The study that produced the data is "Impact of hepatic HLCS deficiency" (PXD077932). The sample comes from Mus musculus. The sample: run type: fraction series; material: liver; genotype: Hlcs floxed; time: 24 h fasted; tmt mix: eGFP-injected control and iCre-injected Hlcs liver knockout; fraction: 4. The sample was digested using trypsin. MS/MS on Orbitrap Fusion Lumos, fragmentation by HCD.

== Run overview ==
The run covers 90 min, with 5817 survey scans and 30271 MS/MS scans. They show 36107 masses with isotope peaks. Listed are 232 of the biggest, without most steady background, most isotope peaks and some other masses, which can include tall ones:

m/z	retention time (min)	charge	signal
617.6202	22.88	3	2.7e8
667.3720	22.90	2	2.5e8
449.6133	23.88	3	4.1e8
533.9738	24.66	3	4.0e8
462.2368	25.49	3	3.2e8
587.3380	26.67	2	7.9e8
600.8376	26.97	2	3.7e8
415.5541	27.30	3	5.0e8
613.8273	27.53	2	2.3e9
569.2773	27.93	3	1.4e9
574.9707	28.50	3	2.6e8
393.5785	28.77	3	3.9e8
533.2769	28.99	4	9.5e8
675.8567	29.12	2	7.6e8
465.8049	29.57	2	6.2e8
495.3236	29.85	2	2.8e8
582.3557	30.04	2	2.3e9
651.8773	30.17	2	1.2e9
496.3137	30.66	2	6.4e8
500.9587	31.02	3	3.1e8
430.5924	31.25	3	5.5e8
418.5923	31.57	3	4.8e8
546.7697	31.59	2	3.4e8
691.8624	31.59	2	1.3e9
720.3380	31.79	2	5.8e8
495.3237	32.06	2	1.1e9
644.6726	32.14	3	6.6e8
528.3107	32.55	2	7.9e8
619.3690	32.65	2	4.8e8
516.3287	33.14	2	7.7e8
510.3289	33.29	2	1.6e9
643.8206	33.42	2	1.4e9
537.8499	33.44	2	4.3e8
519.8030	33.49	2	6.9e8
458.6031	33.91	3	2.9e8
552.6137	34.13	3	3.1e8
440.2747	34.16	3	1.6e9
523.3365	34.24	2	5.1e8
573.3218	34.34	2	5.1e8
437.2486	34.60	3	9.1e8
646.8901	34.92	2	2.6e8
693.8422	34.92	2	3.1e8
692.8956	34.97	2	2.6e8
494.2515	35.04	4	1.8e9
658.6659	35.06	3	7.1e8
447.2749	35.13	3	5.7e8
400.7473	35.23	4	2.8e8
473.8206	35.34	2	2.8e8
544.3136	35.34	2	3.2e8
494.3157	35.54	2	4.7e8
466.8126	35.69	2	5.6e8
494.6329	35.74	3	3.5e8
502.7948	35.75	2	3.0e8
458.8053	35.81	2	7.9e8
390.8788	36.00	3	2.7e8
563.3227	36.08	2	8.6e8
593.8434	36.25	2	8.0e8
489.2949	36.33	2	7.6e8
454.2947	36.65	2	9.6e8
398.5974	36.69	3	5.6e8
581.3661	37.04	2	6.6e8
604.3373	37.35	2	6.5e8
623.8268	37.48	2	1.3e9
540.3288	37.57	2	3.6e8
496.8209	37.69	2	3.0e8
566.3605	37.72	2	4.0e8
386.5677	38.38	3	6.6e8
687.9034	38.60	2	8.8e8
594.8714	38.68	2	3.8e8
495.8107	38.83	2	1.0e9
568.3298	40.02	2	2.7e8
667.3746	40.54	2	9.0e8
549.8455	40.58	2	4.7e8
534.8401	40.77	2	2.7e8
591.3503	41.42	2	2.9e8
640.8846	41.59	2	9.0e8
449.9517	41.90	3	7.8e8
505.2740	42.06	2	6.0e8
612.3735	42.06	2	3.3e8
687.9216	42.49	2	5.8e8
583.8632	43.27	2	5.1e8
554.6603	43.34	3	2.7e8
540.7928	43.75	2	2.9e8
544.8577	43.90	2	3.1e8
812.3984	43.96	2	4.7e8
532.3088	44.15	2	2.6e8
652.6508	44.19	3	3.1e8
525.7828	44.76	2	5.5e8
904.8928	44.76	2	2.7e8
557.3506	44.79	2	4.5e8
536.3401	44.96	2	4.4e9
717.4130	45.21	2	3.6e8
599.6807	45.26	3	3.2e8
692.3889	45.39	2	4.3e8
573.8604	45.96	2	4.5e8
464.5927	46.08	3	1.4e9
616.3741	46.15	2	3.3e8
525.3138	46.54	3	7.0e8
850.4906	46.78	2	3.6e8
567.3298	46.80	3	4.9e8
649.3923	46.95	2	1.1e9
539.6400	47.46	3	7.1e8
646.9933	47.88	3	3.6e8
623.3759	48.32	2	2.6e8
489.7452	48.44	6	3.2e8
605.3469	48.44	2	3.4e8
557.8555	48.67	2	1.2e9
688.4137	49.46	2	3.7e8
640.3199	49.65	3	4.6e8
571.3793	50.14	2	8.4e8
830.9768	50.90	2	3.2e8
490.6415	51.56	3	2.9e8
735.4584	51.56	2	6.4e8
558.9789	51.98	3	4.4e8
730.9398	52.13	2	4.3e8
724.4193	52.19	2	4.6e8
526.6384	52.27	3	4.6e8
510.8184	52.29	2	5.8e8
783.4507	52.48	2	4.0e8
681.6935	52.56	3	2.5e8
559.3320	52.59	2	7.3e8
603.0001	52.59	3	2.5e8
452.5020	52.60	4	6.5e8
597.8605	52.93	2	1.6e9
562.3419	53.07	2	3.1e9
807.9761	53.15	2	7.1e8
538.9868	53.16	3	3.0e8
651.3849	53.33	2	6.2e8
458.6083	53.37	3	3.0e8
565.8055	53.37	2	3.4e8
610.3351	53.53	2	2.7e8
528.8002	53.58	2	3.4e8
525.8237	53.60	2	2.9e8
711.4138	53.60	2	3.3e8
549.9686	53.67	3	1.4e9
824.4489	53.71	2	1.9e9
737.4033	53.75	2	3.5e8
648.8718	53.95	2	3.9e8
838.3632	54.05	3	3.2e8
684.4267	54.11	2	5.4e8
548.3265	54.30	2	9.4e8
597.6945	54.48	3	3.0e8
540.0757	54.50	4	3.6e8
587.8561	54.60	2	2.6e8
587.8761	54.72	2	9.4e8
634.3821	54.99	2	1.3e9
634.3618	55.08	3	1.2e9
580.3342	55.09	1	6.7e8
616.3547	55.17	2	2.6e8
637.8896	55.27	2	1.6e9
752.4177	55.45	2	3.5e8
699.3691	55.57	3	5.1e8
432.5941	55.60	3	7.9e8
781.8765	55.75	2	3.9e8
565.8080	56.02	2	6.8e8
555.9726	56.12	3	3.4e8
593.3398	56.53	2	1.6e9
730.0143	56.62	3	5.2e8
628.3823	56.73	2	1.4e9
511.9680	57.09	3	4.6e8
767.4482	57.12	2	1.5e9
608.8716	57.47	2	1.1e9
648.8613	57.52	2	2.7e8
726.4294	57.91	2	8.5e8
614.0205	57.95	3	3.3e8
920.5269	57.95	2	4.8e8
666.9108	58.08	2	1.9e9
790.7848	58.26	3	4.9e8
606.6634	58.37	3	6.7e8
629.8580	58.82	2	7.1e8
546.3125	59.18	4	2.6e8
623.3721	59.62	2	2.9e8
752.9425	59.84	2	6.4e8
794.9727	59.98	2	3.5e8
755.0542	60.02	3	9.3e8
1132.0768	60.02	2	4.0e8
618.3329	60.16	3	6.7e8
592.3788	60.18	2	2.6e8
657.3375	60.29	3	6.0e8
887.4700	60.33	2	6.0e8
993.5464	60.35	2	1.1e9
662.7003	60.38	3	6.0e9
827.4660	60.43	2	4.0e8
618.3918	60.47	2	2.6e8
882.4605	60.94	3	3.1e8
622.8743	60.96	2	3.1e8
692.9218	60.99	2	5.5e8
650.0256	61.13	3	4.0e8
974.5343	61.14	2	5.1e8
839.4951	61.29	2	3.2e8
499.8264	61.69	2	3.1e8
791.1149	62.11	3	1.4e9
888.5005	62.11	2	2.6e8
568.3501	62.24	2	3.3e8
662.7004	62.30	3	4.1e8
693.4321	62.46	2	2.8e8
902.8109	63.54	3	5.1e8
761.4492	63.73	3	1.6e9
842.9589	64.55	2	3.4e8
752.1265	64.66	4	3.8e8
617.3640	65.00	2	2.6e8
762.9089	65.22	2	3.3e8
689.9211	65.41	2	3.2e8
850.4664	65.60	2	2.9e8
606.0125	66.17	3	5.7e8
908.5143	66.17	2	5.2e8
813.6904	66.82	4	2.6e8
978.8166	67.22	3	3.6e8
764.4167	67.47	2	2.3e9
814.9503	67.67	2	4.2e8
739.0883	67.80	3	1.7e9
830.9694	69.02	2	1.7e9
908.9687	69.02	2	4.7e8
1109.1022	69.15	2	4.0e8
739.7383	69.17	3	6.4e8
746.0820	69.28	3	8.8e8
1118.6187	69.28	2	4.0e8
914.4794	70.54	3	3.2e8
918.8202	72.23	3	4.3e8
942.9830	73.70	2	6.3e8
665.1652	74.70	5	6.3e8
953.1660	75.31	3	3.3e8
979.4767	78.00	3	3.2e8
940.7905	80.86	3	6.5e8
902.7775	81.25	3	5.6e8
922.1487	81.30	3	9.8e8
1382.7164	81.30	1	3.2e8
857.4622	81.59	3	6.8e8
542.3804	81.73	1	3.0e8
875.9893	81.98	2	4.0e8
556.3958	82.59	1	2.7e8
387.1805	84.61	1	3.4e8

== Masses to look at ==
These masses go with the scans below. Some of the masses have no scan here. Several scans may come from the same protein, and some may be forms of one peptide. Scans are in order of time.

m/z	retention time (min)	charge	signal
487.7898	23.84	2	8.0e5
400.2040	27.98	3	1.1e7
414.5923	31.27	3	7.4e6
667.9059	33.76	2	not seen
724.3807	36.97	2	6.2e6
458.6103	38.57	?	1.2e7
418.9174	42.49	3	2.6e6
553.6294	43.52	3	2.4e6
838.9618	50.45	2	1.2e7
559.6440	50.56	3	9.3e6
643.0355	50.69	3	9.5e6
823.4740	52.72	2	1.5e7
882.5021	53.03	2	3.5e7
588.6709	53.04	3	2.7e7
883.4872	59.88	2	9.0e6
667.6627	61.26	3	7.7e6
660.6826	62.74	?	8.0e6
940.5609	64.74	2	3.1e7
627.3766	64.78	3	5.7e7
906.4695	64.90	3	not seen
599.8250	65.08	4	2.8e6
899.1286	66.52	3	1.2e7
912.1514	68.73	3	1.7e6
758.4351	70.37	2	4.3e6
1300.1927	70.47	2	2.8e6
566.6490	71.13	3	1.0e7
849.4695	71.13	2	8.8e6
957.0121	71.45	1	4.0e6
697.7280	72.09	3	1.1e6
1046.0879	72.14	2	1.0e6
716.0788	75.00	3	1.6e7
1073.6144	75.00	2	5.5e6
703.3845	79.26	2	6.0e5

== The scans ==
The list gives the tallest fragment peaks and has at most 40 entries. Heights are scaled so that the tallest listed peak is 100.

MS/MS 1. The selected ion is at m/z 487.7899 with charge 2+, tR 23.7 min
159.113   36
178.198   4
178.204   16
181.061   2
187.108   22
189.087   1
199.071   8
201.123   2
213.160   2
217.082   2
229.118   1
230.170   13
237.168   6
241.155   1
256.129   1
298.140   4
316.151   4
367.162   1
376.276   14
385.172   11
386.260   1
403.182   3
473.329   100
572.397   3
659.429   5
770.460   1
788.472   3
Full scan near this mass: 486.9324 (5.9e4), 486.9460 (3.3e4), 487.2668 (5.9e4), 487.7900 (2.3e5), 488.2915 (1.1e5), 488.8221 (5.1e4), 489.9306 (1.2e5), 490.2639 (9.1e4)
Annotated peaks: {"y1 +K[TMT6plex]": 376.276, "y2 +P": 473.329, "y3 +V": 572.397, "y4 +S": 659.429, "y5 +E": 788.472, "b2 +SV": 187.108, "b3 +E": 316.151, "b4 +S": 403.182, "y5-18": 770.460, "b3-18": 298.140, "b4-18": 385.172, "a2": 159.113, "internal ES-28": 189.087, "internal ES-18": 199.071, "internal VE-28": 201.123, "internal ES": 217.082, "internal VE": 229.118, "tag ion": 230.170}
Best hit: SVESVPK[TMT6plex] (confident)

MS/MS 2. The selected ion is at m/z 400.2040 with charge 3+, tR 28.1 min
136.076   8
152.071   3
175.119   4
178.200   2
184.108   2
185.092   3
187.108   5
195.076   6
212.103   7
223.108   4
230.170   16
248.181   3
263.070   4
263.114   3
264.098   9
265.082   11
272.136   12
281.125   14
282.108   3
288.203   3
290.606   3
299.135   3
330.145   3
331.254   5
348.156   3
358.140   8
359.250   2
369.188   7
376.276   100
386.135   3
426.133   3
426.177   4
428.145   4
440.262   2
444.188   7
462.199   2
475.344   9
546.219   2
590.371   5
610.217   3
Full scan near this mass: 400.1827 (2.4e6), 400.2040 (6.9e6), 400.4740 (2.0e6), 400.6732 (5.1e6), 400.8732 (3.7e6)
Annotated peaks: {"y1 +K[TMT6plex]": 376.276, "y2 +V": 475.344, "y3 +D": 590.371, "b2 +NP": 212.103, "b3 +S": 299.135, "b4 +Y": 462.199, "y1-17": 359.250, "b2-17": 195.076, "b3-18": 281.125, "b3-17": 282.108, "b4-18": 444.188, "a2": 184.108, "internal PS": 185.092, "internal M[Oxidation]D": 263.070, "internal PSY-18": 330.145, "internal PSY": 348.156, "internal YM[Oxidation]D": 426.133, "internal PSYM[Oxidation]D": 610.217, "Y immonium": 136.076, "tag ion": 230.170}
Best hit: NPSYM[Oxidation]DVK[TMT6plex] (confident)

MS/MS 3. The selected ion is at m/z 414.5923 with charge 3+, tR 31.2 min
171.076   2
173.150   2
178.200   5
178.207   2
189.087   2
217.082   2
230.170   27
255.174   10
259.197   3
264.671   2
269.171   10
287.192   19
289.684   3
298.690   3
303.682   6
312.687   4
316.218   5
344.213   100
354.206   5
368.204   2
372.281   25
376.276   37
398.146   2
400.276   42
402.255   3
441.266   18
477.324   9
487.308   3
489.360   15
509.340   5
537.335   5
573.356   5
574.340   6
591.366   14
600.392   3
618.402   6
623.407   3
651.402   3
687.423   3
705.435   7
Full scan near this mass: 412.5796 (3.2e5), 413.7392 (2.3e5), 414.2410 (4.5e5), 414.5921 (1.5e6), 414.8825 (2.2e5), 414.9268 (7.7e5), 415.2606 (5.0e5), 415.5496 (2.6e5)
Annotated peaks: {"y1 +K[TMT6plex]": 376.276, "y2 +L": 489.360, "y3 +E": 618.402, "y4 +S": 705.435, "b1 +[TMT6plex]-G": 287.192, "b2 +L": 400.276, "b3 +H": 537.335, "b3^2": 269.171, "b4^2 +S": 312.687, "y3-18": 600.392, "y4-18": 687.423, "y4-18^2": 344.213, "b4-18^2": 303.682, "b5-18^2": 368.204, "a1": 259.197, "a2": 372.281, "a3": 509.340, "internal SE-28": 189.087, "internal SE": 217.082, "tag ion": 230.170}
Best hit: [TMT6plex]-GLHSELK[TMT6plex] (confident)

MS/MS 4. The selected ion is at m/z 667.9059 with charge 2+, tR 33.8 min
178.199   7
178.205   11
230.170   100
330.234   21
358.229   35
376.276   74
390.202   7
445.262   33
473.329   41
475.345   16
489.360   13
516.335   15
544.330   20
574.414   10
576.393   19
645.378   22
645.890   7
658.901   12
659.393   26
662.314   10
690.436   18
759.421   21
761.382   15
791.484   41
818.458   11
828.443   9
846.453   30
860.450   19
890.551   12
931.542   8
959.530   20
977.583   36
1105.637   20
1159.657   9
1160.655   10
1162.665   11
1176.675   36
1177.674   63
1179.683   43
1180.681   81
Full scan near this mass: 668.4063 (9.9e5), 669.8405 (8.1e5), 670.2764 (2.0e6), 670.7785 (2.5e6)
Annotated peaks: {"y1 +K[TMT6plex]": 376.276, "y2 +I": 489.360, "y3 +S": 576.393, "y4 +N": 690.436, "y5 +T": 791.484, "y6 +V": 890.551, "y7 +S": 977.583, "b1 +[TMT6plex]-Q": 358.229, "b2 +S": 445.262, "b3 +V": 544.330, "b4 +T": 645.378, "b5 +N": 759.421, "b6 +S": 846.453, "b7 +I": 959.530, "b6-18": 828.443, "a1": 330.234, "a3": 516.335, "a6": 818.458, "a7": 931.542, "precursor-18^2": 658.901, "precursor-17^2": 659.393, "tag ion": 230.170}
Best hit: [TMT6plex]-QSVTNSIK[TMT6plex] (confident)

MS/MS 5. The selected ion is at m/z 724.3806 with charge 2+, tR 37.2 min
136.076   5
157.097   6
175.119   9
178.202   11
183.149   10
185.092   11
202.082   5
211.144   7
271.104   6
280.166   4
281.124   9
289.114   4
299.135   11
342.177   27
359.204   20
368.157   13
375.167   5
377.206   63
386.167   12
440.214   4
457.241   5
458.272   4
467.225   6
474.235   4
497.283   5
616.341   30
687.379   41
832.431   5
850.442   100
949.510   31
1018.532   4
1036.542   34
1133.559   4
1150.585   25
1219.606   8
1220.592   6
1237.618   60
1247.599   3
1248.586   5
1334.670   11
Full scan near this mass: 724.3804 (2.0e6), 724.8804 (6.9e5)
Annotated peaks: {"y1 +R": 175.119, "y3 +PS": 359.204, "y4 +V": 458.272, "y6 +GT": 616.341, "y7 +A": 687.379, "y8 +Y": 850.442, "y9 +V": 949.510, "y10 +S": 1036.542, "y11 +N": 1150.585, "y12 +S": 1237.618, "y13 +P": 1334.670, "b2 +LP": 211.144, "y3-17": 342.177, "y10-18": 1018.532, "y11-17": 1133.559, "y12-18": 1219.606, "y12-17": 1220.592, "b3-18": 280.166, "a2": 183.149, "internal PS-28": 157.097, "internal PS": 185.092, "internal SN": 202.082, "internal SNS-18": 271.104, "internal PSN-18": 281.124, "internal SNS": 289.114, "internal PSN": 299.135, "internal PSNS": 386.167, "Y immonium": 136.076}
Best hit: LPSNSVYAGTVPSR (confident)

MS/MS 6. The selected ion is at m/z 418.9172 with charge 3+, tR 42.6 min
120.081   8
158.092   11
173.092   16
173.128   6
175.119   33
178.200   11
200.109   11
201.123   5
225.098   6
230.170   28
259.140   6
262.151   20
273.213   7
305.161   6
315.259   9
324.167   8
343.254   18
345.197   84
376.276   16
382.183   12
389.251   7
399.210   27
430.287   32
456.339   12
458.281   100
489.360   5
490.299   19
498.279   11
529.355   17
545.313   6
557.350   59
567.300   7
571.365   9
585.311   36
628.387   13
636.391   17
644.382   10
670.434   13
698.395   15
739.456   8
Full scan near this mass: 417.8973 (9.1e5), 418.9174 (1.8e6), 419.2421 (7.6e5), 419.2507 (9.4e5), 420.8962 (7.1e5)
Annotated peaks: {"y1 +R": 175.119, "y2 +S": 262.151, "y3 +H": 399.210, "y3^2": 200.109, "y4 +V": 498.279, "y5 +S": 585.311, "y6 +L": 698.395, "b1 +[TMT6plex]-D": 345.197, "b2 +L": 458.281, "b3 +V": 557.350, "b4 +L": 670.434, "y1-17": 158.092, "y3-17": 382.183, "y5-18": 567.300, "b5-18": 739.456, "a2": 430.287, "a3": 529.355, "internal LS-28": 173.128, "internal LS": 201.123, "internal HS": 225.098, "internal SVH": 324.167, "tag ion": 230.170}
Best hit: [TMT6plex]-DLVLSVHSR (confident)

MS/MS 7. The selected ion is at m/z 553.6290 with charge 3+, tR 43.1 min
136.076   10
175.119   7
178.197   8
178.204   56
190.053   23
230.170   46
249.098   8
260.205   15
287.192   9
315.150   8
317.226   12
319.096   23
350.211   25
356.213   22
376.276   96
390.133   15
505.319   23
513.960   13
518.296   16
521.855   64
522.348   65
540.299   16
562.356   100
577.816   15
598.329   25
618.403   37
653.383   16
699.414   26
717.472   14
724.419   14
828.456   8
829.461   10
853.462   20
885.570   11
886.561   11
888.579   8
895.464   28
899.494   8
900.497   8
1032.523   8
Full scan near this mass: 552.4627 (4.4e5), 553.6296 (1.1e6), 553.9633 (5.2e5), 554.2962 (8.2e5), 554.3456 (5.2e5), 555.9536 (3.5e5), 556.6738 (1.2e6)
Annotated peaks: {"y1 +K[TMT6plex]": 376.276, "y2 +W": 562.356, "y3 +H": 699.414, "y3^2": 350.211, "y4 +E": 828.456, "y5 +A": 899.494, "b1 +[TMT6plex]-G": 287.192, "tag ion": 230.170, "y5 13C": 900.497}
Best hit: [TMT6plex]-GC[Carbamidomethyl]P[Oxidation]SLAEHWK[TMT6plex] (likely)

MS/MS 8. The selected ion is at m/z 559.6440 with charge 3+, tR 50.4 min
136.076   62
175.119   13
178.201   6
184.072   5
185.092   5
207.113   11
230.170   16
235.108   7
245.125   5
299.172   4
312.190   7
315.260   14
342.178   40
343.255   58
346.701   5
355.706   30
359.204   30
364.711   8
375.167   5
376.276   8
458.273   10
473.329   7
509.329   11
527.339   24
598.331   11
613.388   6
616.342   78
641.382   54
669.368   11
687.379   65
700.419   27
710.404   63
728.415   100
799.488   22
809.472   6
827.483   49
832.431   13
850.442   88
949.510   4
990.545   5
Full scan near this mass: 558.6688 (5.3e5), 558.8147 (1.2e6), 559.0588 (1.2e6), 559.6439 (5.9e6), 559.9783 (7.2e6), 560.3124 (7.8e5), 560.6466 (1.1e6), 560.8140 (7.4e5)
Compared with scan 5, this peptide measures about 229.16 Da heavier. Shared peaks include scan 5's y1, y3, y4, y6, y7, y8 and y9.
Annotated peaks: {"y1 +R": 175.119, "y3 +PS": 359.204, "y4 +V": 458.273, "y6 +GT": 616.342, "y7 +A": 687.379, "y8 +Y": 850.442, "y9 +V": 949.510, "b1 +[TMT6plex]-L": 343.255, "b3 +PS": 527.339, "b4 +N": 641.382, "b5 +S": 728.415, "b6 +V": 827.483, "b7 +Y": 990.545, "y2-17": 245.125, "y3-17": 342.178, "y6-18": 598.331, "y7-18": 669.368, "y8-18": 832.431, "b3-18": 509.329, "b5-18": 710.404, "b6-18": 809.472, "a1": 315.260, "a4": 613.388, "a5": 700.419, "a6": 799.488, "internal PS": 185.092, "internal YA-28": 207.113, "internal YA": 235.108, "Y immonium": 136.076, "tag ion": 230.170}
Best hit: [TMT6plex]-LPSNSVYAGTVPSR (confident)

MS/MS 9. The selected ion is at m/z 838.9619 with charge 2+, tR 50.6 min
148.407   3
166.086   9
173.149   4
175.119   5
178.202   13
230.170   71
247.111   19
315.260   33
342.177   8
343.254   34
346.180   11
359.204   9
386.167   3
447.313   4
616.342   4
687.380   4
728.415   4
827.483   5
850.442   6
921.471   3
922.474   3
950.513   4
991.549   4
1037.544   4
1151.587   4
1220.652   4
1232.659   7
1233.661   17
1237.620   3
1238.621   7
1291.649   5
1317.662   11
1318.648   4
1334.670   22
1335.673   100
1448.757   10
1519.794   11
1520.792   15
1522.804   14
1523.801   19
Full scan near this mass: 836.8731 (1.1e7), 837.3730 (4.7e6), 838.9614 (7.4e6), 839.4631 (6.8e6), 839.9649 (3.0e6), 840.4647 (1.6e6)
The same neutral mass as scan 8, at another charge and at about the same time. The peaks in common include that scan's b1, b5, b6, y1, y3, y6, y7 and y8.
Annotated peaks: {"y1 +R": 175.119, "y3 +PS": 359.204, "y6 +GTV": 616.342, "y7 +A": 687.380, "y8 +Y": 850.442, "y12": 1237.620, "y13 +P": 1334.670, "b1 +[TMT6plex]-L": 343.254, "b5": 728.415, "b6 +V": 827.483, "y3-17": 342.177, "a1": 315.260, "internal PSNS": 386.167, "tag ion": 230.170}
Best hit: [TMT6plex]-LPSNSVYAGTVPSR (confident)

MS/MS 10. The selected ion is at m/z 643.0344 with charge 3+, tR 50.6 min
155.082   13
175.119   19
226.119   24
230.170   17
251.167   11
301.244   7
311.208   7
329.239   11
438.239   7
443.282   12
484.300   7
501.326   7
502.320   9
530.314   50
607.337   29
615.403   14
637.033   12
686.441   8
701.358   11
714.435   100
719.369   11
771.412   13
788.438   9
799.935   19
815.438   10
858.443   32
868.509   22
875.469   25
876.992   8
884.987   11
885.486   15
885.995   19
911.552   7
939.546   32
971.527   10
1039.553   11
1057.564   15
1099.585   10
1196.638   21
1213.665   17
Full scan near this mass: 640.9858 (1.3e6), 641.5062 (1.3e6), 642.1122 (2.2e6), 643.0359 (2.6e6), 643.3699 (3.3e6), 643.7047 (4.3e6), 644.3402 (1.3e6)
Annotated peaks: {"y1 +R": 175.119, "y4 +GLR": 501.326, "y4^2": 251.167, "y7 +GTE": 788.438, "y8 +S": 875.469, "y8^2": 438.239, "y12": 1213.665, "y12^2": 607.337, "y16^2": 799.935, "b1 +[TMT6plex]-V": 329.239, "b2 +N": 443.282, "b3 +S": 530.314, "b5 +LA": 714.435, "b7 +PG": 868.509, "b8 +A": 939.546, "b16^2": 876.992, "y4-17": 484.300, "y7-17": 771.412, "y8-17": 858.443, "y9-17": 971.527, "y11-17": 1099.585, "y12-17": 1196.638, "a1": 301.244, "a3": 502.320, "a5": 686.441, "a8": 911.552, "precursor-18^3": 637.033, "internal PG": 155.082, "internal APG": 226.119, "tag ion": 230.170}
Best hit: [TMT6plex]-VNSLAPGAISGTEGLRR (confident)

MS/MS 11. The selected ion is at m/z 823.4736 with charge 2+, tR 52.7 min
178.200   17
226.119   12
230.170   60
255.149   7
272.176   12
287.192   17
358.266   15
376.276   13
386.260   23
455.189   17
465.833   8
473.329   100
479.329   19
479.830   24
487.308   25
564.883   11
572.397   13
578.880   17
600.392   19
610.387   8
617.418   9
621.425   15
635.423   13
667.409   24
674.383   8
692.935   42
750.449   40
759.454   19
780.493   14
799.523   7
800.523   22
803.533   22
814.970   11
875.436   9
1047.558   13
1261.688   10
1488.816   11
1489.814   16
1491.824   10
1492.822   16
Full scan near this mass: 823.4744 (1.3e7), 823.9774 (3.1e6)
Annotated peaks: {"b1 +[TMT6plex]-G": 287.192, "b2 +V": 386.260, "b3 +T": 487.308, "b4 +I": 600.392, "b5^2 +K[TMT6plex]": 479.329, "a2": 358.266, "a4": 572.397, "tag ion": 230.170}
Best hit: [TMT6plex]-GVTIK[TMT6plex]PTIDDE (confident)

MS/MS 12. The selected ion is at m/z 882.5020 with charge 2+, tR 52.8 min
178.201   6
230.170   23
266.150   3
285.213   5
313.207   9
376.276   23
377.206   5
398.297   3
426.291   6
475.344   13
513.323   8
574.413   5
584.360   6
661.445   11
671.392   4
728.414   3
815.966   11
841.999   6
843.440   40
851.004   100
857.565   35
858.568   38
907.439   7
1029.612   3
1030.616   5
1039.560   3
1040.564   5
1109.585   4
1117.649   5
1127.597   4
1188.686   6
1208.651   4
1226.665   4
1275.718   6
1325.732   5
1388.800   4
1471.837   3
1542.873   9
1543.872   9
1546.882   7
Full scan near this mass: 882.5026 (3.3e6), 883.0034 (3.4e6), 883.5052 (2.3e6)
Annotated peaks: {"y1 +K[TMT6plex]": 376.276, "y2 +V": 475.344, "y3 +V": 574.413, "y4 +S": 661.445, "y6 +PV": 857.565, "y8 +GD": 1029.612, "b1 +[TMT6plex]-M[Oxidation]": 377.206, "b7": 907.439, "b2-64": 426.291, "b3-64": 513.323, "b4-64": 584.360, "b5-64": 671.392, "b6-64": 728.414, "b7-64": 843.440, "b9-64": 1039.560, "tag ion": 230.170, "y6 13C": 858.568}
Best hit: [TMT6plex]-M[Oxidation]LSASGDPVSVVK[TMT6plex] (confident)

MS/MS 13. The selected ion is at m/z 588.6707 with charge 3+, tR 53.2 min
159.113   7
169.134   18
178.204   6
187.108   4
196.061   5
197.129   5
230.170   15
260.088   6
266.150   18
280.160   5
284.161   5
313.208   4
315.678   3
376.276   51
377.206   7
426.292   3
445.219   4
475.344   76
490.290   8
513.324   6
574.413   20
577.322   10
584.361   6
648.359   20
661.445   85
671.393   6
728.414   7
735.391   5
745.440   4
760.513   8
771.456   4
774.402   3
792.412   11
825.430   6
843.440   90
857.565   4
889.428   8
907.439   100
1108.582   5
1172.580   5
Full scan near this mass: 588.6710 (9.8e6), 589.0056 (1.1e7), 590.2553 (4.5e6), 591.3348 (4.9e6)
The same neutral mass as scan 12, in a different charge state and at about the same time. The peaks in common include scan 12's b1, b7, y1, y2, y3, y4 and y6.
Annotated peaks: {"y1 +K[TMT6plex]": 376.276, "y2 +V": 475.344, "y3 +V": 574.413, "y4 +S": 661.445, "y5 +V": 760.513, "y6 +P": 857.565, "b1 +[TMT6plex]-M[Oxidation]": 377.206, "b2 +L": 490.290, "b3 +S": 577.322, "b4 +A": 648.359, "b5 +S": 735.391, "b6 +G": 792.412, "b7 +D": 907.439, "b2-64": 426.292, "b3-64": 513.324, "b4-64": 584.361, "b5-64": 671.393, "b6-64": 728.414, "b6-18": 774.402, "b7-64": 843.440, "b7-18": 889.428, "b10-18": 1172.580, "internal VS-28": 159.113, "internal PV-28": 169.134, "internal VS": 187.108, "internal PV": 197.129, "internal SGD": 260.088, "internal PVS-18": 266.150, "internal PVS": 284.161, "tag ion": 230.170}
Best hit: [TMT6plex]-M[Oxidation]LSASGDPVSVVK[TMT6plex] (confident)

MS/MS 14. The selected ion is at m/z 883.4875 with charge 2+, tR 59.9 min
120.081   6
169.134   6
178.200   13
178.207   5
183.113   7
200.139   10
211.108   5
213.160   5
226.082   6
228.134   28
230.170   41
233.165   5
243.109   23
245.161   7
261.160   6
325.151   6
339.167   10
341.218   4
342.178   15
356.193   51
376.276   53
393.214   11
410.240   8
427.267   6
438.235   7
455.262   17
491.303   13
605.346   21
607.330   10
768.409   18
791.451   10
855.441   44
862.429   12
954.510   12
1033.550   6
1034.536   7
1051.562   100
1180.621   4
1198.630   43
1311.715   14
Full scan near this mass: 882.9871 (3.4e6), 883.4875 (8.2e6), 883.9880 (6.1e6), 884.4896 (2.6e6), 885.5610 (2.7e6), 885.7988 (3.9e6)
Annotated peaks: {"y1 +K[TMT6plex]": 376.276, "y2 +D": 491.303, "y3 +N": 605.346, "y4 +Y": 768.409, "y5 +S": 855.441, "y6 +V": 954.510, "y7 +P": 1051.562, "y8 +F": 1198.630, "y9 +I": 1311.715, "b2 +LN": 228.134, "b3 +Q": 356.193, "b4 +V": 455.262, "y7-18": 1033.550, "y7-17": 1034.536, "y8-18": 1180.621, "b2-17": 211.108, "b3-17": 339.167, "b4-17": 438.235, "a2": 200.139, "a4": 427.267, "internal VI": 213.160, "internal IF-28": 233.165, "internal NQ": 243.109, "internal IF": 261.160, "internal QVI": 341.218, "internal NQV": 342.178, "F immonium": 120.081, "tag ion": 230.170}
Best hit: LNQVIFPVSYNDK[TMT6plex] (confident)

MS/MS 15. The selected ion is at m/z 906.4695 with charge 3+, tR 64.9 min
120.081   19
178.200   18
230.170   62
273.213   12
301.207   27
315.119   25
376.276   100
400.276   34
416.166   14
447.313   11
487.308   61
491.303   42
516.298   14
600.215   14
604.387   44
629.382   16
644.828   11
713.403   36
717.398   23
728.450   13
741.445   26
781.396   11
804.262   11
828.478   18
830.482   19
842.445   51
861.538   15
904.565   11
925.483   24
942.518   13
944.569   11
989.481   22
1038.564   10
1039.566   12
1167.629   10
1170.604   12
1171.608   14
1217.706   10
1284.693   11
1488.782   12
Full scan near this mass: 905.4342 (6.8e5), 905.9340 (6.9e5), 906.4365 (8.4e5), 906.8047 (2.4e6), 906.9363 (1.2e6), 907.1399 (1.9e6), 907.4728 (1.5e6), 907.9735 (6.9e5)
Annotated peaks: {"y1 +K[TMT6plex]": 376.276, "y2 +D": 491.303, "y3 +L": 604.387, "y4 +H": 741.445, "y5 +S": 828.478, "y6 +N": 942.518, "y8 +NN": 1170.604, "b1 +[TMT6plex]-A": 301.207, "b2 +V": 400.276, "b3 +S": 487.308, "b5 +PE": 713.403, "b6 +E": 842.445, "b7 +M[Oxidation]": 989.481, "b7-64": 925.483, "b8-64": 1038.564, "a1": 273.213, "F immonium": 120.081, "tag ion": 230.170, "b8-64 13C": 1039.566, "y8 13C": 1171.608}
Best hit: [TMT6plex]-AVSPEEM[Oxidation]LQGFLNNNSHLDK[TMT6plex] (confident)

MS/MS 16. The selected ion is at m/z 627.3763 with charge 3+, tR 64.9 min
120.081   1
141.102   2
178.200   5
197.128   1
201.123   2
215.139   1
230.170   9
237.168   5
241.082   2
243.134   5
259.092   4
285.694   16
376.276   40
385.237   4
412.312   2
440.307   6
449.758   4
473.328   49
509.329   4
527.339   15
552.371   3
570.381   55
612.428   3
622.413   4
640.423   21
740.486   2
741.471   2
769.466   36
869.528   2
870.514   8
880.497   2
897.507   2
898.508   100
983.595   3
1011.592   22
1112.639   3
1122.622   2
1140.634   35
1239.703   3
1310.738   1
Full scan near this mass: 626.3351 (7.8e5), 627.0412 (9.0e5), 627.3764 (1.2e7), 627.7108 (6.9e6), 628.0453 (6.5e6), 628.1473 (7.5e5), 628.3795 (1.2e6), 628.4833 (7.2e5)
Annotated peaks: {"y1 +K[TMT6plex]": 376.276, "y2 +P": 473.328, "y2^2": 237.168, "y3 +P": 570.381, "y3^2": 285.694, "y5 +VA": 740.486, "y6 +E": 869.528, "b2 +[TMT6plex]-PL": 440.307, "b3 +S": 527.339, "b4 +I": 640.423, "b5 +E": 769.466, "b6 +E": 898.508, "b7 +I": 1011.592, "b8 +E": 1140.634, "b9 +V": 1239.703, "b10 +A": 1310.738, "y3-18": 552.371, "b3-18": 509.329, "b4-18": 622.413, "b6-18": 880.497, "b8-18": 1122.622, "a2": 412.312, "a4": 612.428, "a5": 741.471, "a6": 870.514, "a7": 983.595, "a8": 1112.639, "internal LS": 201.123, "internal IE-28": 215.139, "internal EE-18": 241.082, "internal IE": 243.134, "internal EE": 259.092, "tag ion": 230.170}
Best hit: [TMT6plex]-PLSIEEIEVAPPK[TMT6plex] (confident)

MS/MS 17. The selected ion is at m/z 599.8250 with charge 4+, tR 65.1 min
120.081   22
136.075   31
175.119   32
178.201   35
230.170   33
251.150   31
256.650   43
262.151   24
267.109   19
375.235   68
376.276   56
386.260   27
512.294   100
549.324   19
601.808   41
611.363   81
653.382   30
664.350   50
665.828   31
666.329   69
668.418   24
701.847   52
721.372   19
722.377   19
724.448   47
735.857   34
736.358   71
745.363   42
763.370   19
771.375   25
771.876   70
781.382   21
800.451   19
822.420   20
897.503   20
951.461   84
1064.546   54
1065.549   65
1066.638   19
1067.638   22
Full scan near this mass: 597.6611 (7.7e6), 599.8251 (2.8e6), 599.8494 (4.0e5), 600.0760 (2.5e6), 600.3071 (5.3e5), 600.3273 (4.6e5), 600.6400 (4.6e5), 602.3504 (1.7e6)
Annotated peaks: {"y1 +R": 175.119, "y2 +S": 262.151, "y3 +L": 375.235, "y4 +H": 512.294, "y4^2": 256.650, "y5 +V": 611.363, "y6 +L": 724.448, "y10": 1066.638, "b2 +[TMT6plex]-GV": 386.260, "b3 +Y": 549.324, "b4 +D": 664.350, "b5 +G": 721.372, "b6 +T": 822.420, "b7 +E": 951.461, "b8 +I": 1064.546, "b10^2 +HE": 665.828, "b12-18^2": 735.857, "b13-18^2": 771.375, "internal IH": 251.150, "internal HE": 267.109, "Y immonium": 136.075, "tag ion": 230.170, "b8 13C": 1065.549, "y10 13C": 1067.638}
Best hit: [TMT6plex]-GVYDGTEIHEASAILVHLSR (confident)

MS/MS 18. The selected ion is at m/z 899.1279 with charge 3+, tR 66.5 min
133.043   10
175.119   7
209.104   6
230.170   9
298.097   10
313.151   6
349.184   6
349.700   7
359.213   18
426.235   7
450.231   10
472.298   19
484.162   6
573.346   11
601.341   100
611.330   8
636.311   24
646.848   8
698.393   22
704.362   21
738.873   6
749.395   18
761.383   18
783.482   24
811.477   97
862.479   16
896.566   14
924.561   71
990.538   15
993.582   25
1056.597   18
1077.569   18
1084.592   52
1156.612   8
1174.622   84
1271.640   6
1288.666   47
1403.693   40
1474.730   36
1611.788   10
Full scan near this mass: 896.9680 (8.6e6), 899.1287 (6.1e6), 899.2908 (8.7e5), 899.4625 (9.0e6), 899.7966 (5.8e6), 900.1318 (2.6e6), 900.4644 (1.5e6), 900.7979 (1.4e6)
Annotated peaks: {"y1 +R": 175.119, "y3 +SS": 349.184, "y4 +T": 450.231, "y5 +W": 636.311, "y6 +I": 749.395, "y7 +L": 862.479, "y8 +Q": 990.538, "y9 +S": 1077.569, "y10 +P": 1174.622, "y11 +N": 1288.666, "y12 +D": 1403.693, "y13 +A": 1474.730, "y14 +H": 1611.788, "b1 +[TMT6plex]-E": 359.213, "b2 +L": 472.298, "b3 +E": 601.341, "b4 +P": 698.393, "b5 +L": 811.477, "b6 +L": 924.561, "b7 +C[Carbamidomethyl]": 1084.592, "b8^2 +H": 611.330, "b9^2 +A": 646.848, "b10^2 +D": 704.362, "b11^2 +N": 761.383, "y10-18": 1156.612, "y11-17": 1271.640, "a3": 573.346, "a5": 783.482, "a6": 896.566, "a7": 1056.597, "internal HA": 209.104, "internal C[Carbamidomethyl]H": 298.097, "internal PSQ": 313.151, "internal PSQL": 426.235, "internal C[Carbamidomethyl]HAD": 484.162, "C(cam) immonium": 133.043, "tag ion": 230.170}
Best hit: [TMT6plex]-ELEPLLC[Carbamidomethyl]HADNPSQLIWTSSR (confident)

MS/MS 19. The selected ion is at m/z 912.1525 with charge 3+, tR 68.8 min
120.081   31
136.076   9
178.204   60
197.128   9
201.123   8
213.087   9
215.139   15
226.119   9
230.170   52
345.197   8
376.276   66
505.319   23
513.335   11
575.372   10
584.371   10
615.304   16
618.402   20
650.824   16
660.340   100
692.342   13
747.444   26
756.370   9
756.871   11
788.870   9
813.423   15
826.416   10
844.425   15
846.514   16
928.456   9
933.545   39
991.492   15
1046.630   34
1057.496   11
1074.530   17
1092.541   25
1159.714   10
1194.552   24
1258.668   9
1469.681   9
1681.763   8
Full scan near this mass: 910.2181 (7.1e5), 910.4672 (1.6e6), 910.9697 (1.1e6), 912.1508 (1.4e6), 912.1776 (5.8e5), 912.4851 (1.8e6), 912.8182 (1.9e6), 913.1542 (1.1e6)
Annotated peaks: {"y1 +K[TMT6plex]": 376.276, "y2 +E": 505.319, "y3 +I": 618.402, "y4 +E": 747.444, "y5 +V": 846.514, "y6 +S": 933.545, "y7 +L": 1046.630, "y8 +L": 1159.714, "b1 +[TMT6plex]-D": 345.197, "b4 +SLD": 660.340, "b6 +PS": 844.425, "b7 +F": 991.492, "b8 +T": 1092.541, "b9^2 +H": 615.304, "b10^2 +A": 650.824, "b6-18": 826.416, "b8-18": 1074.530, "internal SL": 201.123, "internal DP": 213.087, "F immonium": 120.081, "tag ion": 230.170}
Best hit: [TMT6plex]-DSLDPSFTHAM[Oxidation]QLLSVEIEK[TMT6plex] (confident)

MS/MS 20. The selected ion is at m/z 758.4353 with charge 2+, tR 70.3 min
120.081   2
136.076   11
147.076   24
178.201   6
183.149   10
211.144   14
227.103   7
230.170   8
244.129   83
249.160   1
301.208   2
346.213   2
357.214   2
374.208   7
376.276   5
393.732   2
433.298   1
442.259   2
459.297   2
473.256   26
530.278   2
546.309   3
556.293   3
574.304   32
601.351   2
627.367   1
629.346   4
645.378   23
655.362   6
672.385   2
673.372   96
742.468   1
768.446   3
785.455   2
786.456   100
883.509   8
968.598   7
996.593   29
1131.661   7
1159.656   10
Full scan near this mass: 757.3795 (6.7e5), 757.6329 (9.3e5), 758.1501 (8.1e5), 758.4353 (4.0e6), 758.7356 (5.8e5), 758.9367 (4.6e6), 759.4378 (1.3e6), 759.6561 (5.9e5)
Annotated peaks: {"y1 +Q": 147.076, "y2 +P": 244.129, "y3 +I": 357.214, "b1 +[TMT6plex]-A": 301.208, "b3 +GD": 473.256, "b4 +T": 574.304, "b5 +V": 673.372, "b6 +I": 786.456, "b7 +P": 883.509, "b8 +L": 996.593, "b9 +Y": 1159.656, "y2-17": 227.103, "b4-18": 556.293, "b5-18": 655.362, "b6-18": 768.446, "a4": 546.309, "a5": 645.378, "a8": 968.598, "a9": 1131.661, "internal IP-28": 183.149, "internal IP": 211.144, "internal PLY": 374.208, "Y immonium": 136.076, "tag ion": 230.170}
Best hit: [TMT6plex]-AGDTVIPLYIPQ (confident)

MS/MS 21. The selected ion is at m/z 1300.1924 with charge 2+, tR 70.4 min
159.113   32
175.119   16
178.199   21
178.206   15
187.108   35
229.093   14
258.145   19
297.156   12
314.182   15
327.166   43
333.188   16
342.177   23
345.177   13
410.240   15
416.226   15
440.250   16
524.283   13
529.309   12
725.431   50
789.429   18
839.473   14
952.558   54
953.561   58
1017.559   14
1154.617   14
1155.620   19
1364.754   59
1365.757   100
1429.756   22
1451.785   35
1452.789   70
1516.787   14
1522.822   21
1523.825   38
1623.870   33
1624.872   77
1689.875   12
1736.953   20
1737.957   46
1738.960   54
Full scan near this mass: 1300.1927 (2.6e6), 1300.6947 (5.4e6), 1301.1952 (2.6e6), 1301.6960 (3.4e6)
Annotated peaks: {"y1 +R": 175.119, "y3 +AS": 333.188, "y7": 789.429, "b2 +SV": 187.108, "b3 +A": 258.145, "b4 +S": 345.177, "y4-64": 416.226, "y5-64": 529.309, "y7-64": 725.431, "y8-64": 839.473, "y9-64": 952.558, "y11-64": 1154.617, "y15-64": 1522.822, "y16-64": 1623.870, "y17-64": 1736.953, "b4-18": 327.166, "b5-18": 440.250, "b15-17": 1364.754, "b16-17": 1451.785, "a2": 159.113, "internal GGN": 229.093, "internal IGGN": 342.177, "y9-64 13C": 953.561, "y11-64 13C": 1155.620}
Best hit: SVASIGGNIITASPISDLNPVLM[Oxidation]ASR (possible)

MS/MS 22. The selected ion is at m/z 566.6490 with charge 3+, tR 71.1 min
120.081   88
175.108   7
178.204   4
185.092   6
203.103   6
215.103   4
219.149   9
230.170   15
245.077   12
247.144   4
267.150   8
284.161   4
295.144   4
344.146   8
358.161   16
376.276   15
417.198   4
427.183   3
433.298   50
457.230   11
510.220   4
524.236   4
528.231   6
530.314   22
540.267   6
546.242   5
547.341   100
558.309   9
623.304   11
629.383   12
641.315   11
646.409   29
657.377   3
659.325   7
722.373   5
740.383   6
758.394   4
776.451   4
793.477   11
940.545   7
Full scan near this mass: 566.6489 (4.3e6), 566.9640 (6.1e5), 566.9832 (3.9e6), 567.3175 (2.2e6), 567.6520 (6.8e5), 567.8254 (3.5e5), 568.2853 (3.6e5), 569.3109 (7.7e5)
Annotated peaks: {"y1 +K[TMT6plex]": 376.276, "y2 +G": 433.298, "y3 +N": 547.341, "y4 +V": 646.409, "y5 +F": 793.477, "y6 +F": 940.545, "b2 +TT": 203.103, "b4 +VD": 417.198, "b5 +E": 546.242, "b6 +L": 659.325, "b7 +V": 758.394, "y3-17": 530.314, "y4-17": 629.383, "y5-17": 776.451, "b2-18": 185.092, "b3-18": 284.161, "b5-18": 528.231, "b6-18": 641.315, "b7-18": 740.383, "a2": 175.108, "internal VD": 215.103, "internal VF-28": 219.149, "internal DE": 245.077, "internal VF": 247.144, "internal FF-28": 267.150, "internal FF": 295.144, "internal VDE": 344.146, "internal DEL": 358.161, "internal VDEL": 457.230, "F immonium": 120.081, "tag ion": 230.170}
Best hit: TTVDELVFFVNGK[TMT6plex] (confident)

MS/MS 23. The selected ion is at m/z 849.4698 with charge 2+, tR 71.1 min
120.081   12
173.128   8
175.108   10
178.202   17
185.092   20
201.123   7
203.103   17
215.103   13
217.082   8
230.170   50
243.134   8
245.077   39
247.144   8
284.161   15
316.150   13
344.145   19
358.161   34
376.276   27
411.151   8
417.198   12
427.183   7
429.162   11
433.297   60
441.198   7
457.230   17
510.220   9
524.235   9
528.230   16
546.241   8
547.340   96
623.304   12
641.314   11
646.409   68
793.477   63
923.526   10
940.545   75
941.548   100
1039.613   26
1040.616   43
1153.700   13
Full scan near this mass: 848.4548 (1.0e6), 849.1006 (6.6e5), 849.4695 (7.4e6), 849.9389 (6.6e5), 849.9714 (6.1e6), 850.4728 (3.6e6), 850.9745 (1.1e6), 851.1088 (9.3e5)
The same neutral mass as scan 22, in a different charge state and at about the same time. Recurring here: that scan's b4, b5, y1, y2, y3, y4, y5 and y6.
Annotated peaks: {"y1 +K[TMT6plex]": 376.276, "y2 +G": 433.297, "y3 +N": 547.340, "y4 +V": 646.409, "y5 +F": 793.477, "y6 +F": 940.545, "y7 +V": 1039.613, "b2 +TT": 203.103, "b4 +VD": 417.198, "b5 +E": 546.241, "y6-17": 923.526, "b2-18": 185.092, "b3-18": 284.161, "b5-18": 528.230, "b6-18": 641.314, "a2": 175.108, "internal TV-28": 173.128, "internal TV": 201.123, "internal VD": 215.103, "internal DE-28": 217.082, "internal EL": 243.134, "internal DE": 245.077, "internal VF": 247.144, "internal TVD": 316.150, "internal VDE": 344.145, "internal DEL": 358.161, "internal VDEL": 457.230, "F immonium": 120.081, "tag ion": 230.170}
Best hit: TTVDELVFFVNGK[TMT6plex] (confident)

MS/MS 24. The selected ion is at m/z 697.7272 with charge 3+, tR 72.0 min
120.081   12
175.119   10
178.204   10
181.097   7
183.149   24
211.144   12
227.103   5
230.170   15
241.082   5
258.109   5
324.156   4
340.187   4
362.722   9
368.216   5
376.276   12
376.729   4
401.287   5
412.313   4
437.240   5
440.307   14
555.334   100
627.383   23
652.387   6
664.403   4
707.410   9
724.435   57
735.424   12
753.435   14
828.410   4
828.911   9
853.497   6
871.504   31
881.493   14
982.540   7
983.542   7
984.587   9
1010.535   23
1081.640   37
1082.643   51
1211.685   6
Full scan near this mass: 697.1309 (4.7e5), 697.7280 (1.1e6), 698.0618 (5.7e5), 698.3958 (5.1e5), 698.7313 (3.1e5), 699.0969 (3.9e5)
Annotated peaks: {"y1 +R": 175.119, "y3 +LL": 401.287, "y5 +PE": 627.383, "y6 +P": 724.435, "y6^2": 362.722, "y7 +F": 871.504, "y8 +I": 984.587, "y9 +P": 1081.640, "b2 +[TMT6plex]-PL": 440.307, "b3 +D": 555.334, "b4 +P": 652.387, "b5 +T": 753.435, "b6 +Q": 881.493, "b7 +E": 1010.535, "y6-17": 707.410, "y7-18": 853.497, "b5-18": 735.424, "a2": 412.313, "a7": 982.540, "internal PI-28": 183.149, "internal PI": 211.144, "internal EP": 227.103, "internal QE": 258.109, "internal PPE": 324.156, "internal EPI": 340.187, "internal PPEL": 437.240, "F immonium": 120.081, "tag ion": 230.170, "a7 13C": 983.542}
Best hit: [TMT6plex]-PLDPTQEPIFPPELLR (confident)

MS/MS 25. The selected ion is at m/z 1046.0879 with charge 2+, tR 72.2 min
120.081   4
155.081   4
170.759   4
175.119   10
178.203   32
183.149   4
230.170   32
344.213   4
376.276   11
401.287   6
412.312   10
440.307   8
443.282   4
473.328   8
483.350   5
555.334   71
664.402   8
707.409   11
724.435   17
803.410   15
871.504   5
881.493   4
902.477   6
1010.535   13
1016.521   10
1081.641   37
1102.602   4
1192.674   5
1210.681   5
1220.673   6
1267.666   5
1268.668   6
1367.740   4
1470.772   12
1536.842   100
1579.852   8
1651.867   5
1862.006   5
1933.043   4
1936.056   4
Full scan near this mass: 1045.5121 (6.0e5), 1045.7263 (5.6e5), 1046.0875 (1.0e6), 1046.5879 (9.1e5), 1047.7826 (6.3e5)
The same neutral mass as scan 24, in a different charge state and at about the same time. Shared peaks include that scan's b3, b6, b7, y1, y3, y6, y7 and y9.
Annotated peaks: {"y1 +R": 175.119, "y3 +LL": 401.287, "y6 +PPE": 724.435, "y7 +F": 871.504, "y9 +PI": 1081.641, "y10 +E": 1210.681, "y13 +PTQ": 1536.842, "y14 +D": 1651.867, "b2 +[TMT6plex]-PL": 440.307, "b3 +D": 555.334, "b6 +PTQ": 881.493, "b7 +E": 1010.535, "b9 +PI": 1220.673, "b10 +F": 1367.740, "y6-17": 707.409, "y10-18": 1192.674, "a2": 412.312, "F immonium": 120.081, "tag ion": 230.170}
Best hit: [TMT6plex]-PLDPTQEPIFPPELLR (confident)

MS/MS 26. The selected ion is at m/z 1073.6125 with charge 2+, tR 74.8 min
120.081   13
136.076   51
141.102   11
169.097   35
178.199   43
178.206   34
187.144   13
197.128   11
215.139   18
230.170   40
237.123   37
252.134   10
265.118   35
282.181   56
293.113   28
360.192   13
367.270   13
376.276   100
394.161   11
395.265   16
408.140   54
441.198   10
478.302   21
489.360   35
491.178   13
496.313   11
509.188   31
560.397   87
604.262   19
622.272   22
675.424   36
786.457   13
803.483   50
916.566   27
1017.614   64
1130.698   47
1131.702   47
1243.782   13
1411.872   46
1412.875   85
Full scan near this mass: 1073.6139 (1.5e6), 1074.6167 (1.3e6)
Annotated peaks: {"y1 +K[TMT6plex]": 376.276, "y2 +I": 489.360, "y3 +A": 560.397, "y4 +D": 675.424, "y5 +Q": 803.483, "y6 +I": 916.566, "y7 +T": 1017.614, "y8 +I": 1130.698, "y9 +I": 1243.782, "y11 +PA": 1411.872, "b2 +IT": 215.139, "b5 +YED": 622.272, "y5-17": 786.457, "b2-18": 197.128, "b3-18": 360.192, "b5-18": 604.262, "a2": 187.144, "internal PA-28": 141.102, "internal PA": 169.097, "internal TY-28": 237.123, "internal TY": 265.118, "internal LPA": 282.181, "internal YE": 293.113, "internal TYE": 394.161, "internal LPAI": 395.265, "internal YED": 408.140, "internal PAIIT": 496.313, "internal TYED": 509.188, "Y immonium": 136.076, "tag ion": 230.170, "y8 13C": 1131.702}
Best hit: ITYEDLPAIITIQDAIK[TMT6plex] (confident)

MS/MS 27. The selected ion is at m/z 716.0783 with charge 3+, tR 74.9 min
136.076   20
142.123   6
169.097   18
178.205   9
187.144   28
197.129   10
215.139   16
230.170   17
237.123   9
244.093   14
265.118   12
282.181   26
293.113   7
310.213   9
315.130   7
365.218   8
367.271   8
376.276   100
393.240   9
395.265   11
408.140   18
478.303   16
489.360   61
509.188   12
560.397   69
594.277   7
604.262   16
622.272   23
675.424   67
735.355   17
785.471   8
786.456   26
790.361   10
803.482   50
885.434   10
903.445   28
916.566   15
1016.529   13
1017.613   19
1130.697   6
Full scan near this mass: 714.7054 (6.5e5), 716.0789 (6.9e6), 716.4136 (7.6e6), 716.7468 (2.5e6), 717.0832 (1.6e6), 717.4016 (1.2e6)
The same neutral mass as scan 26, at another charge and at about the same time. Shared peaks include that scan's y1, y2, y3, y4, y5, y6, y7 and y8.
Annotated peaks: {"y1 +K[TMT6plex]": 376.276, "y2 +I": 489.360, "y3 +A": 560.397, "y4 +D": 675.424, "y5 +Q": 803.482, "y6 +I": 916.566, "y7 +T": 1017.613, "y8 +I": 1130.697, "b2 +IT": 215.139, "b5 +YED": 622.272, "b6 +L": 735.355, "b8 +PA": 903.445, "b9 +I": 1016.529, "y5-18": 785.471, "y5-17": 786.456, "y5-18^2": 393.240, "b2-18": 197.129, "b5-18": 604.262, "b8-18": 885.434, "a2": 187.144, "a5": 594.277, "internal PA": 169.097, "internal TY-28": 237.123, "internal QD": 244.093, "internal TY": 265.118, "internal LPA": 282.181, "internal YE": 293.113, "internal QDA": 315.130, "internal LPAI": 395.265, "internal YED": 408.140, "internal TYED": 509.188, "Y immonium": 136.076, "tag ion": 230.170}
Best hit: ITYEDLPAIITIQDAIK[TMT6plex] (confident)

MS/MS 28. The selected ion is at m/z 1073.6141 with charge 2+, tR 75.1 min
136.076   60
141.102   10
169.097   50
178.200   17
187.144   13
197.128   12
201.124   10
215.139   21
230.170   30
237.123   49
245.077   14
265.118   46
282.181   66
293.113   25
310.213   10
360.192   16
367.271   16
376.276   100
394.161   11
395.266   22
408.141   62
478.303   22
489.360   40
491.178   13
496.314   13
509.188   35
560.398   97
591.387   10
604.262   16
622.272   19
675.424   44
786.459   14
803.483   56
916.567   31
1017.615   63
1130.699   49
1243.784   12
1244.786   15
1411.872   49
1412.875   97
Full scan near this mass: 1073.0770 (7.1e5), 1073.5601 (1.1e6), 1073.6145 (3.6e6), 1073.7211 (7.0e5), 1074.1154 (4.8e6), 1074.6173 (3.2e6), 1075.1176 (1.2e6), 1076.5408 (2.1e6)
Same neutral mass as scan 27, at another charge and at about the same time. Shared peaks include scan 27's y1, y2, y3, y4, y5, y6, y7 and y8.
Annotated peaks: {"y1 +K[TMT6plex]": 376.276, "y2 +I": 489.360, "y3 +A": 560.398, "y4 +D": 675.424, "y5 +Q": 803.483, "y6 +I": 916.567, "y7 +T": 1017.615, "y8 +I": 1130.699, "y9 +I": 1243.784, "y11 +PA": 1411.872, "b2 +IT": 215.139, "b5 +YED": 622.272, "y5-17": 786.459, "b2-18": 197.128, "b3-18": 360.192, "b5-18": 604.262, "a2": 187.144, "internal PA-28": 141.102, "internal PA": 169.097, "internal TY-28": 237.123, "internal ED": 245.077, "internal TY": 265.118, "internal LPA": 282.181, "internal YE": 293.113, "internal TYE": 394.161, "internal LPAI": 395.266, "internal YED": 408.141, "internal PAIIT": 496.314, "internal TYED": 509.188, "Y immonium": 136.076, "tag ion": 230.170, "y9 13C": 1244.786}
Best hit: ITYEDLPAIITIQDAIK[TMT6plex] (confident)

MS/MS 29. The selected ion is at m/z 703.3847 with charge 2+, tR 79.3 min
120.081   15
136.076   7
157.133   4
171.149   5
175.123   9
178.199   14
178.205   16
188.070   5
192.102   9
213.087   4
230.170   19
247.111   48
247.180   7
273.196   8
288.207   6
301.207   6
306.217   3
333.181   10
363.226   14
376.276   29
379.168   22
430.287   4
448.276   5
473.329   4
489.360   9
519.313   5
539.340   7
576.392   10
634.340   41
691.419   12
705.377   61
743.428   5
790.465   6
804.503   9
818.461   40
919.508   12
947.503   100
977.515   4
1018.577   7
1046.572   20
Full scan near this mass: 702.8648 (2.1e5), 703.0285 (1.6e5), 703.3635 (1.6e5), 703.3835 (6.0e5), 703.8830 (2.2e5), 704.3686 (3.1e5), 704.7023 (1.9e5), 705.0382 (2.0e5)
Annotated peaks: {"y2 +PM": 247.111, "b1 +[TMT6plex]-A": 301.207, "b2 +F": 448.276, "b3 +A": 519.313, "b4 +D": 634.340, "b5 +A": 705.377, "b6 +L": 818.461, "b7 +E": 947.503, "b8 +V": 1046.572, "a6": 790.465, "a7": 919.508, "a8": 1018.577, "F immonium": 120.081, "tag ion": 230.170}
Best hit: [TMT6plex]-AFADALEVIPM (confident)

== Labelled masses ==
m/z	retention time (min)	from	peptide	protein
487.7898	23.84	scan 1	SVESVPK[TMT6plex]	Adh5
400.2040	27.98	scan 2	NPSYM[Oxidation]DVK[TMT6plex]	Mttp
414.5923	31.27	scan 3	[TMT6plex]-GLHSELK[TMT6plex]	Serhl
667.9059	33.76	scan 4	[TMT6plex]-QSVTNSIK[TMT6plex]	Atl2
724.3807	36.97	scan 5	LPSNSVYAGTVPSR	Mavs
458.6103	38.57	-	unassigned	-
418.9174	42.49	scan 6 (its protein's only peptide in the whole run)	[TMT6plex]-DLVLSVHSR	Sart3 (rests on one peptide)
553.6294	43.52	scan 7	[TMT6plex]-GC[Carbamidomethyl]P[Oxidation]SLAEHWK[TMT6plex] (uncertain)	Mttp, if the peptide is right
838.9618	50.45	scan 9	[TMT6plex]-LPSNSVYAGTVPSR	Mavs
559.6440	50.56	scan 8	[TMT6plex]-LPSNSVYAGTVPSR	Mavs
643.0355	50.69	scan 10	[TMT6plex]-VNSLAPGAISGTEGLRR	Decr2
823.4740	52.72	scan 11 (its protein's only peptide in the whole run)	[TMT6plex]-GVTIK[TMT6plex]PTIDDE	Eif2s3y (rests on one peptide)
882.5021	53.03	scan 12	[TMT6plex]-M[Oxidation]LSASGDPVSVVK[TMT6plex]	Mttp
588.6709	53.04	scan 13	[TMT6plex]-M[Oxidation]LSASGDPVSVVK[TMT6plex]	Mttp
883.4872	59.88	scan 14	LNQVIFPVSYNDK[TMT6plex]	Naa50
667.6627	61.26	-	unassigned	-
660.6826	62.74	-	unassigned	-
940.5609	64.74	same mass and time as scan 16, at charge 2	[TMT6plex]-PLSIEEIEVAPPK[TMT6plex]	Adh5
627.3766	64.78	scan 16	[TMT6plex]-PLSIEEIEVAPPK[TMT6plex]	Adh5
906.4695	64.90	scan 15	[TMT6plex]-AVSPEEM[Oxidation]LQGFLNNNSHLDK[TMT6plex]	Serhl
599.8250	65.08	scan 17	[TMT6plex]-GVYDGTEIHEASAILVHLSR	Gatd3
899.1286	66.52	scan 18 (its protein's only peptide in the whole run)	[TMT6plex]-ELEPLLC[Carbamidomethyl]HADNPSQLIWTSSR	Hsd17b7 (rests on one peptide)
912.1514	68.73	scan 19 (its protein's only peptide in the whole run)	[TMT6plex]-DSLDPSFTHAM[Oxidation]QLLSVEIEK[TMT6plex]	Khdrbs1 (rests on one peptide)
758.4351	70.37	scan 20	[TMT6plex]-AGDTVIPLYIPQ	Adh5
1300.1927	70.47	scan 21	SVASIGGNIITASPISDLNPVLM[Oxidation]ASR (uncertain)	Xdh, if the peptide is right
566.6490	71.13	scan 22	TTVDELVFFVNGK[TMT6plex]	Xdh
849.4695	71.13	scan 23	TTVDELVFFVNGK[TMT6plex]	Xdh
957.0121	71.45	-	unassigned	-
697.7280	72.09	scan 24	[TMT6plex]-PLDPTQEPIFPPELLR	Xdh
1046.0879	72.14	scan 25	[TMT6plex]-PLDPTQEPIFPPELLR	Xdh
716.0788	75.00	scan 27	ITYEDLPAIITIQDAIK[TMT6plex]	Xdh
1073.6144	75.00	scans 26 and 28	ITYEDLPAIITIQDAIK[TMT6plex]	Xdh
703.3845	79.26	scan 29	[TMT6plex]-AFADALEVIPM	Cct5

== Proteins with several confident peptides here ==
- Scans 1, 16 and 20: 3 peptides of Alcohol dehydrogenase class-3 (Adh5, P28474). These scans cover residues 19-31, 85-96 and 324-330 of its 374 residues.
- Scans 2, 12 and 13: 2 peptides of Microsomal triglyceride transfer protein large subunit (Mttp, O08601). These scans cover residues 550-557 and 716-728 of its 894 residues. Scan 7 may belong here too.
- Scans 3 and 15: 2 peptides of Serine hydrolase-like protein (Serhl, Q9EPB5). These scans cover residues 2-8 and 164-183 of its 311 residues.
- Scans 22, 23, 24, 25, 26, 27 and 28: 3 peptides of Xanthine dehydrogenase/oxidase (Xdh, Q00519). These scans cover residues 4-16, 205-220 and 690-706 of its 1335 residues. Scan 21 may belong here too.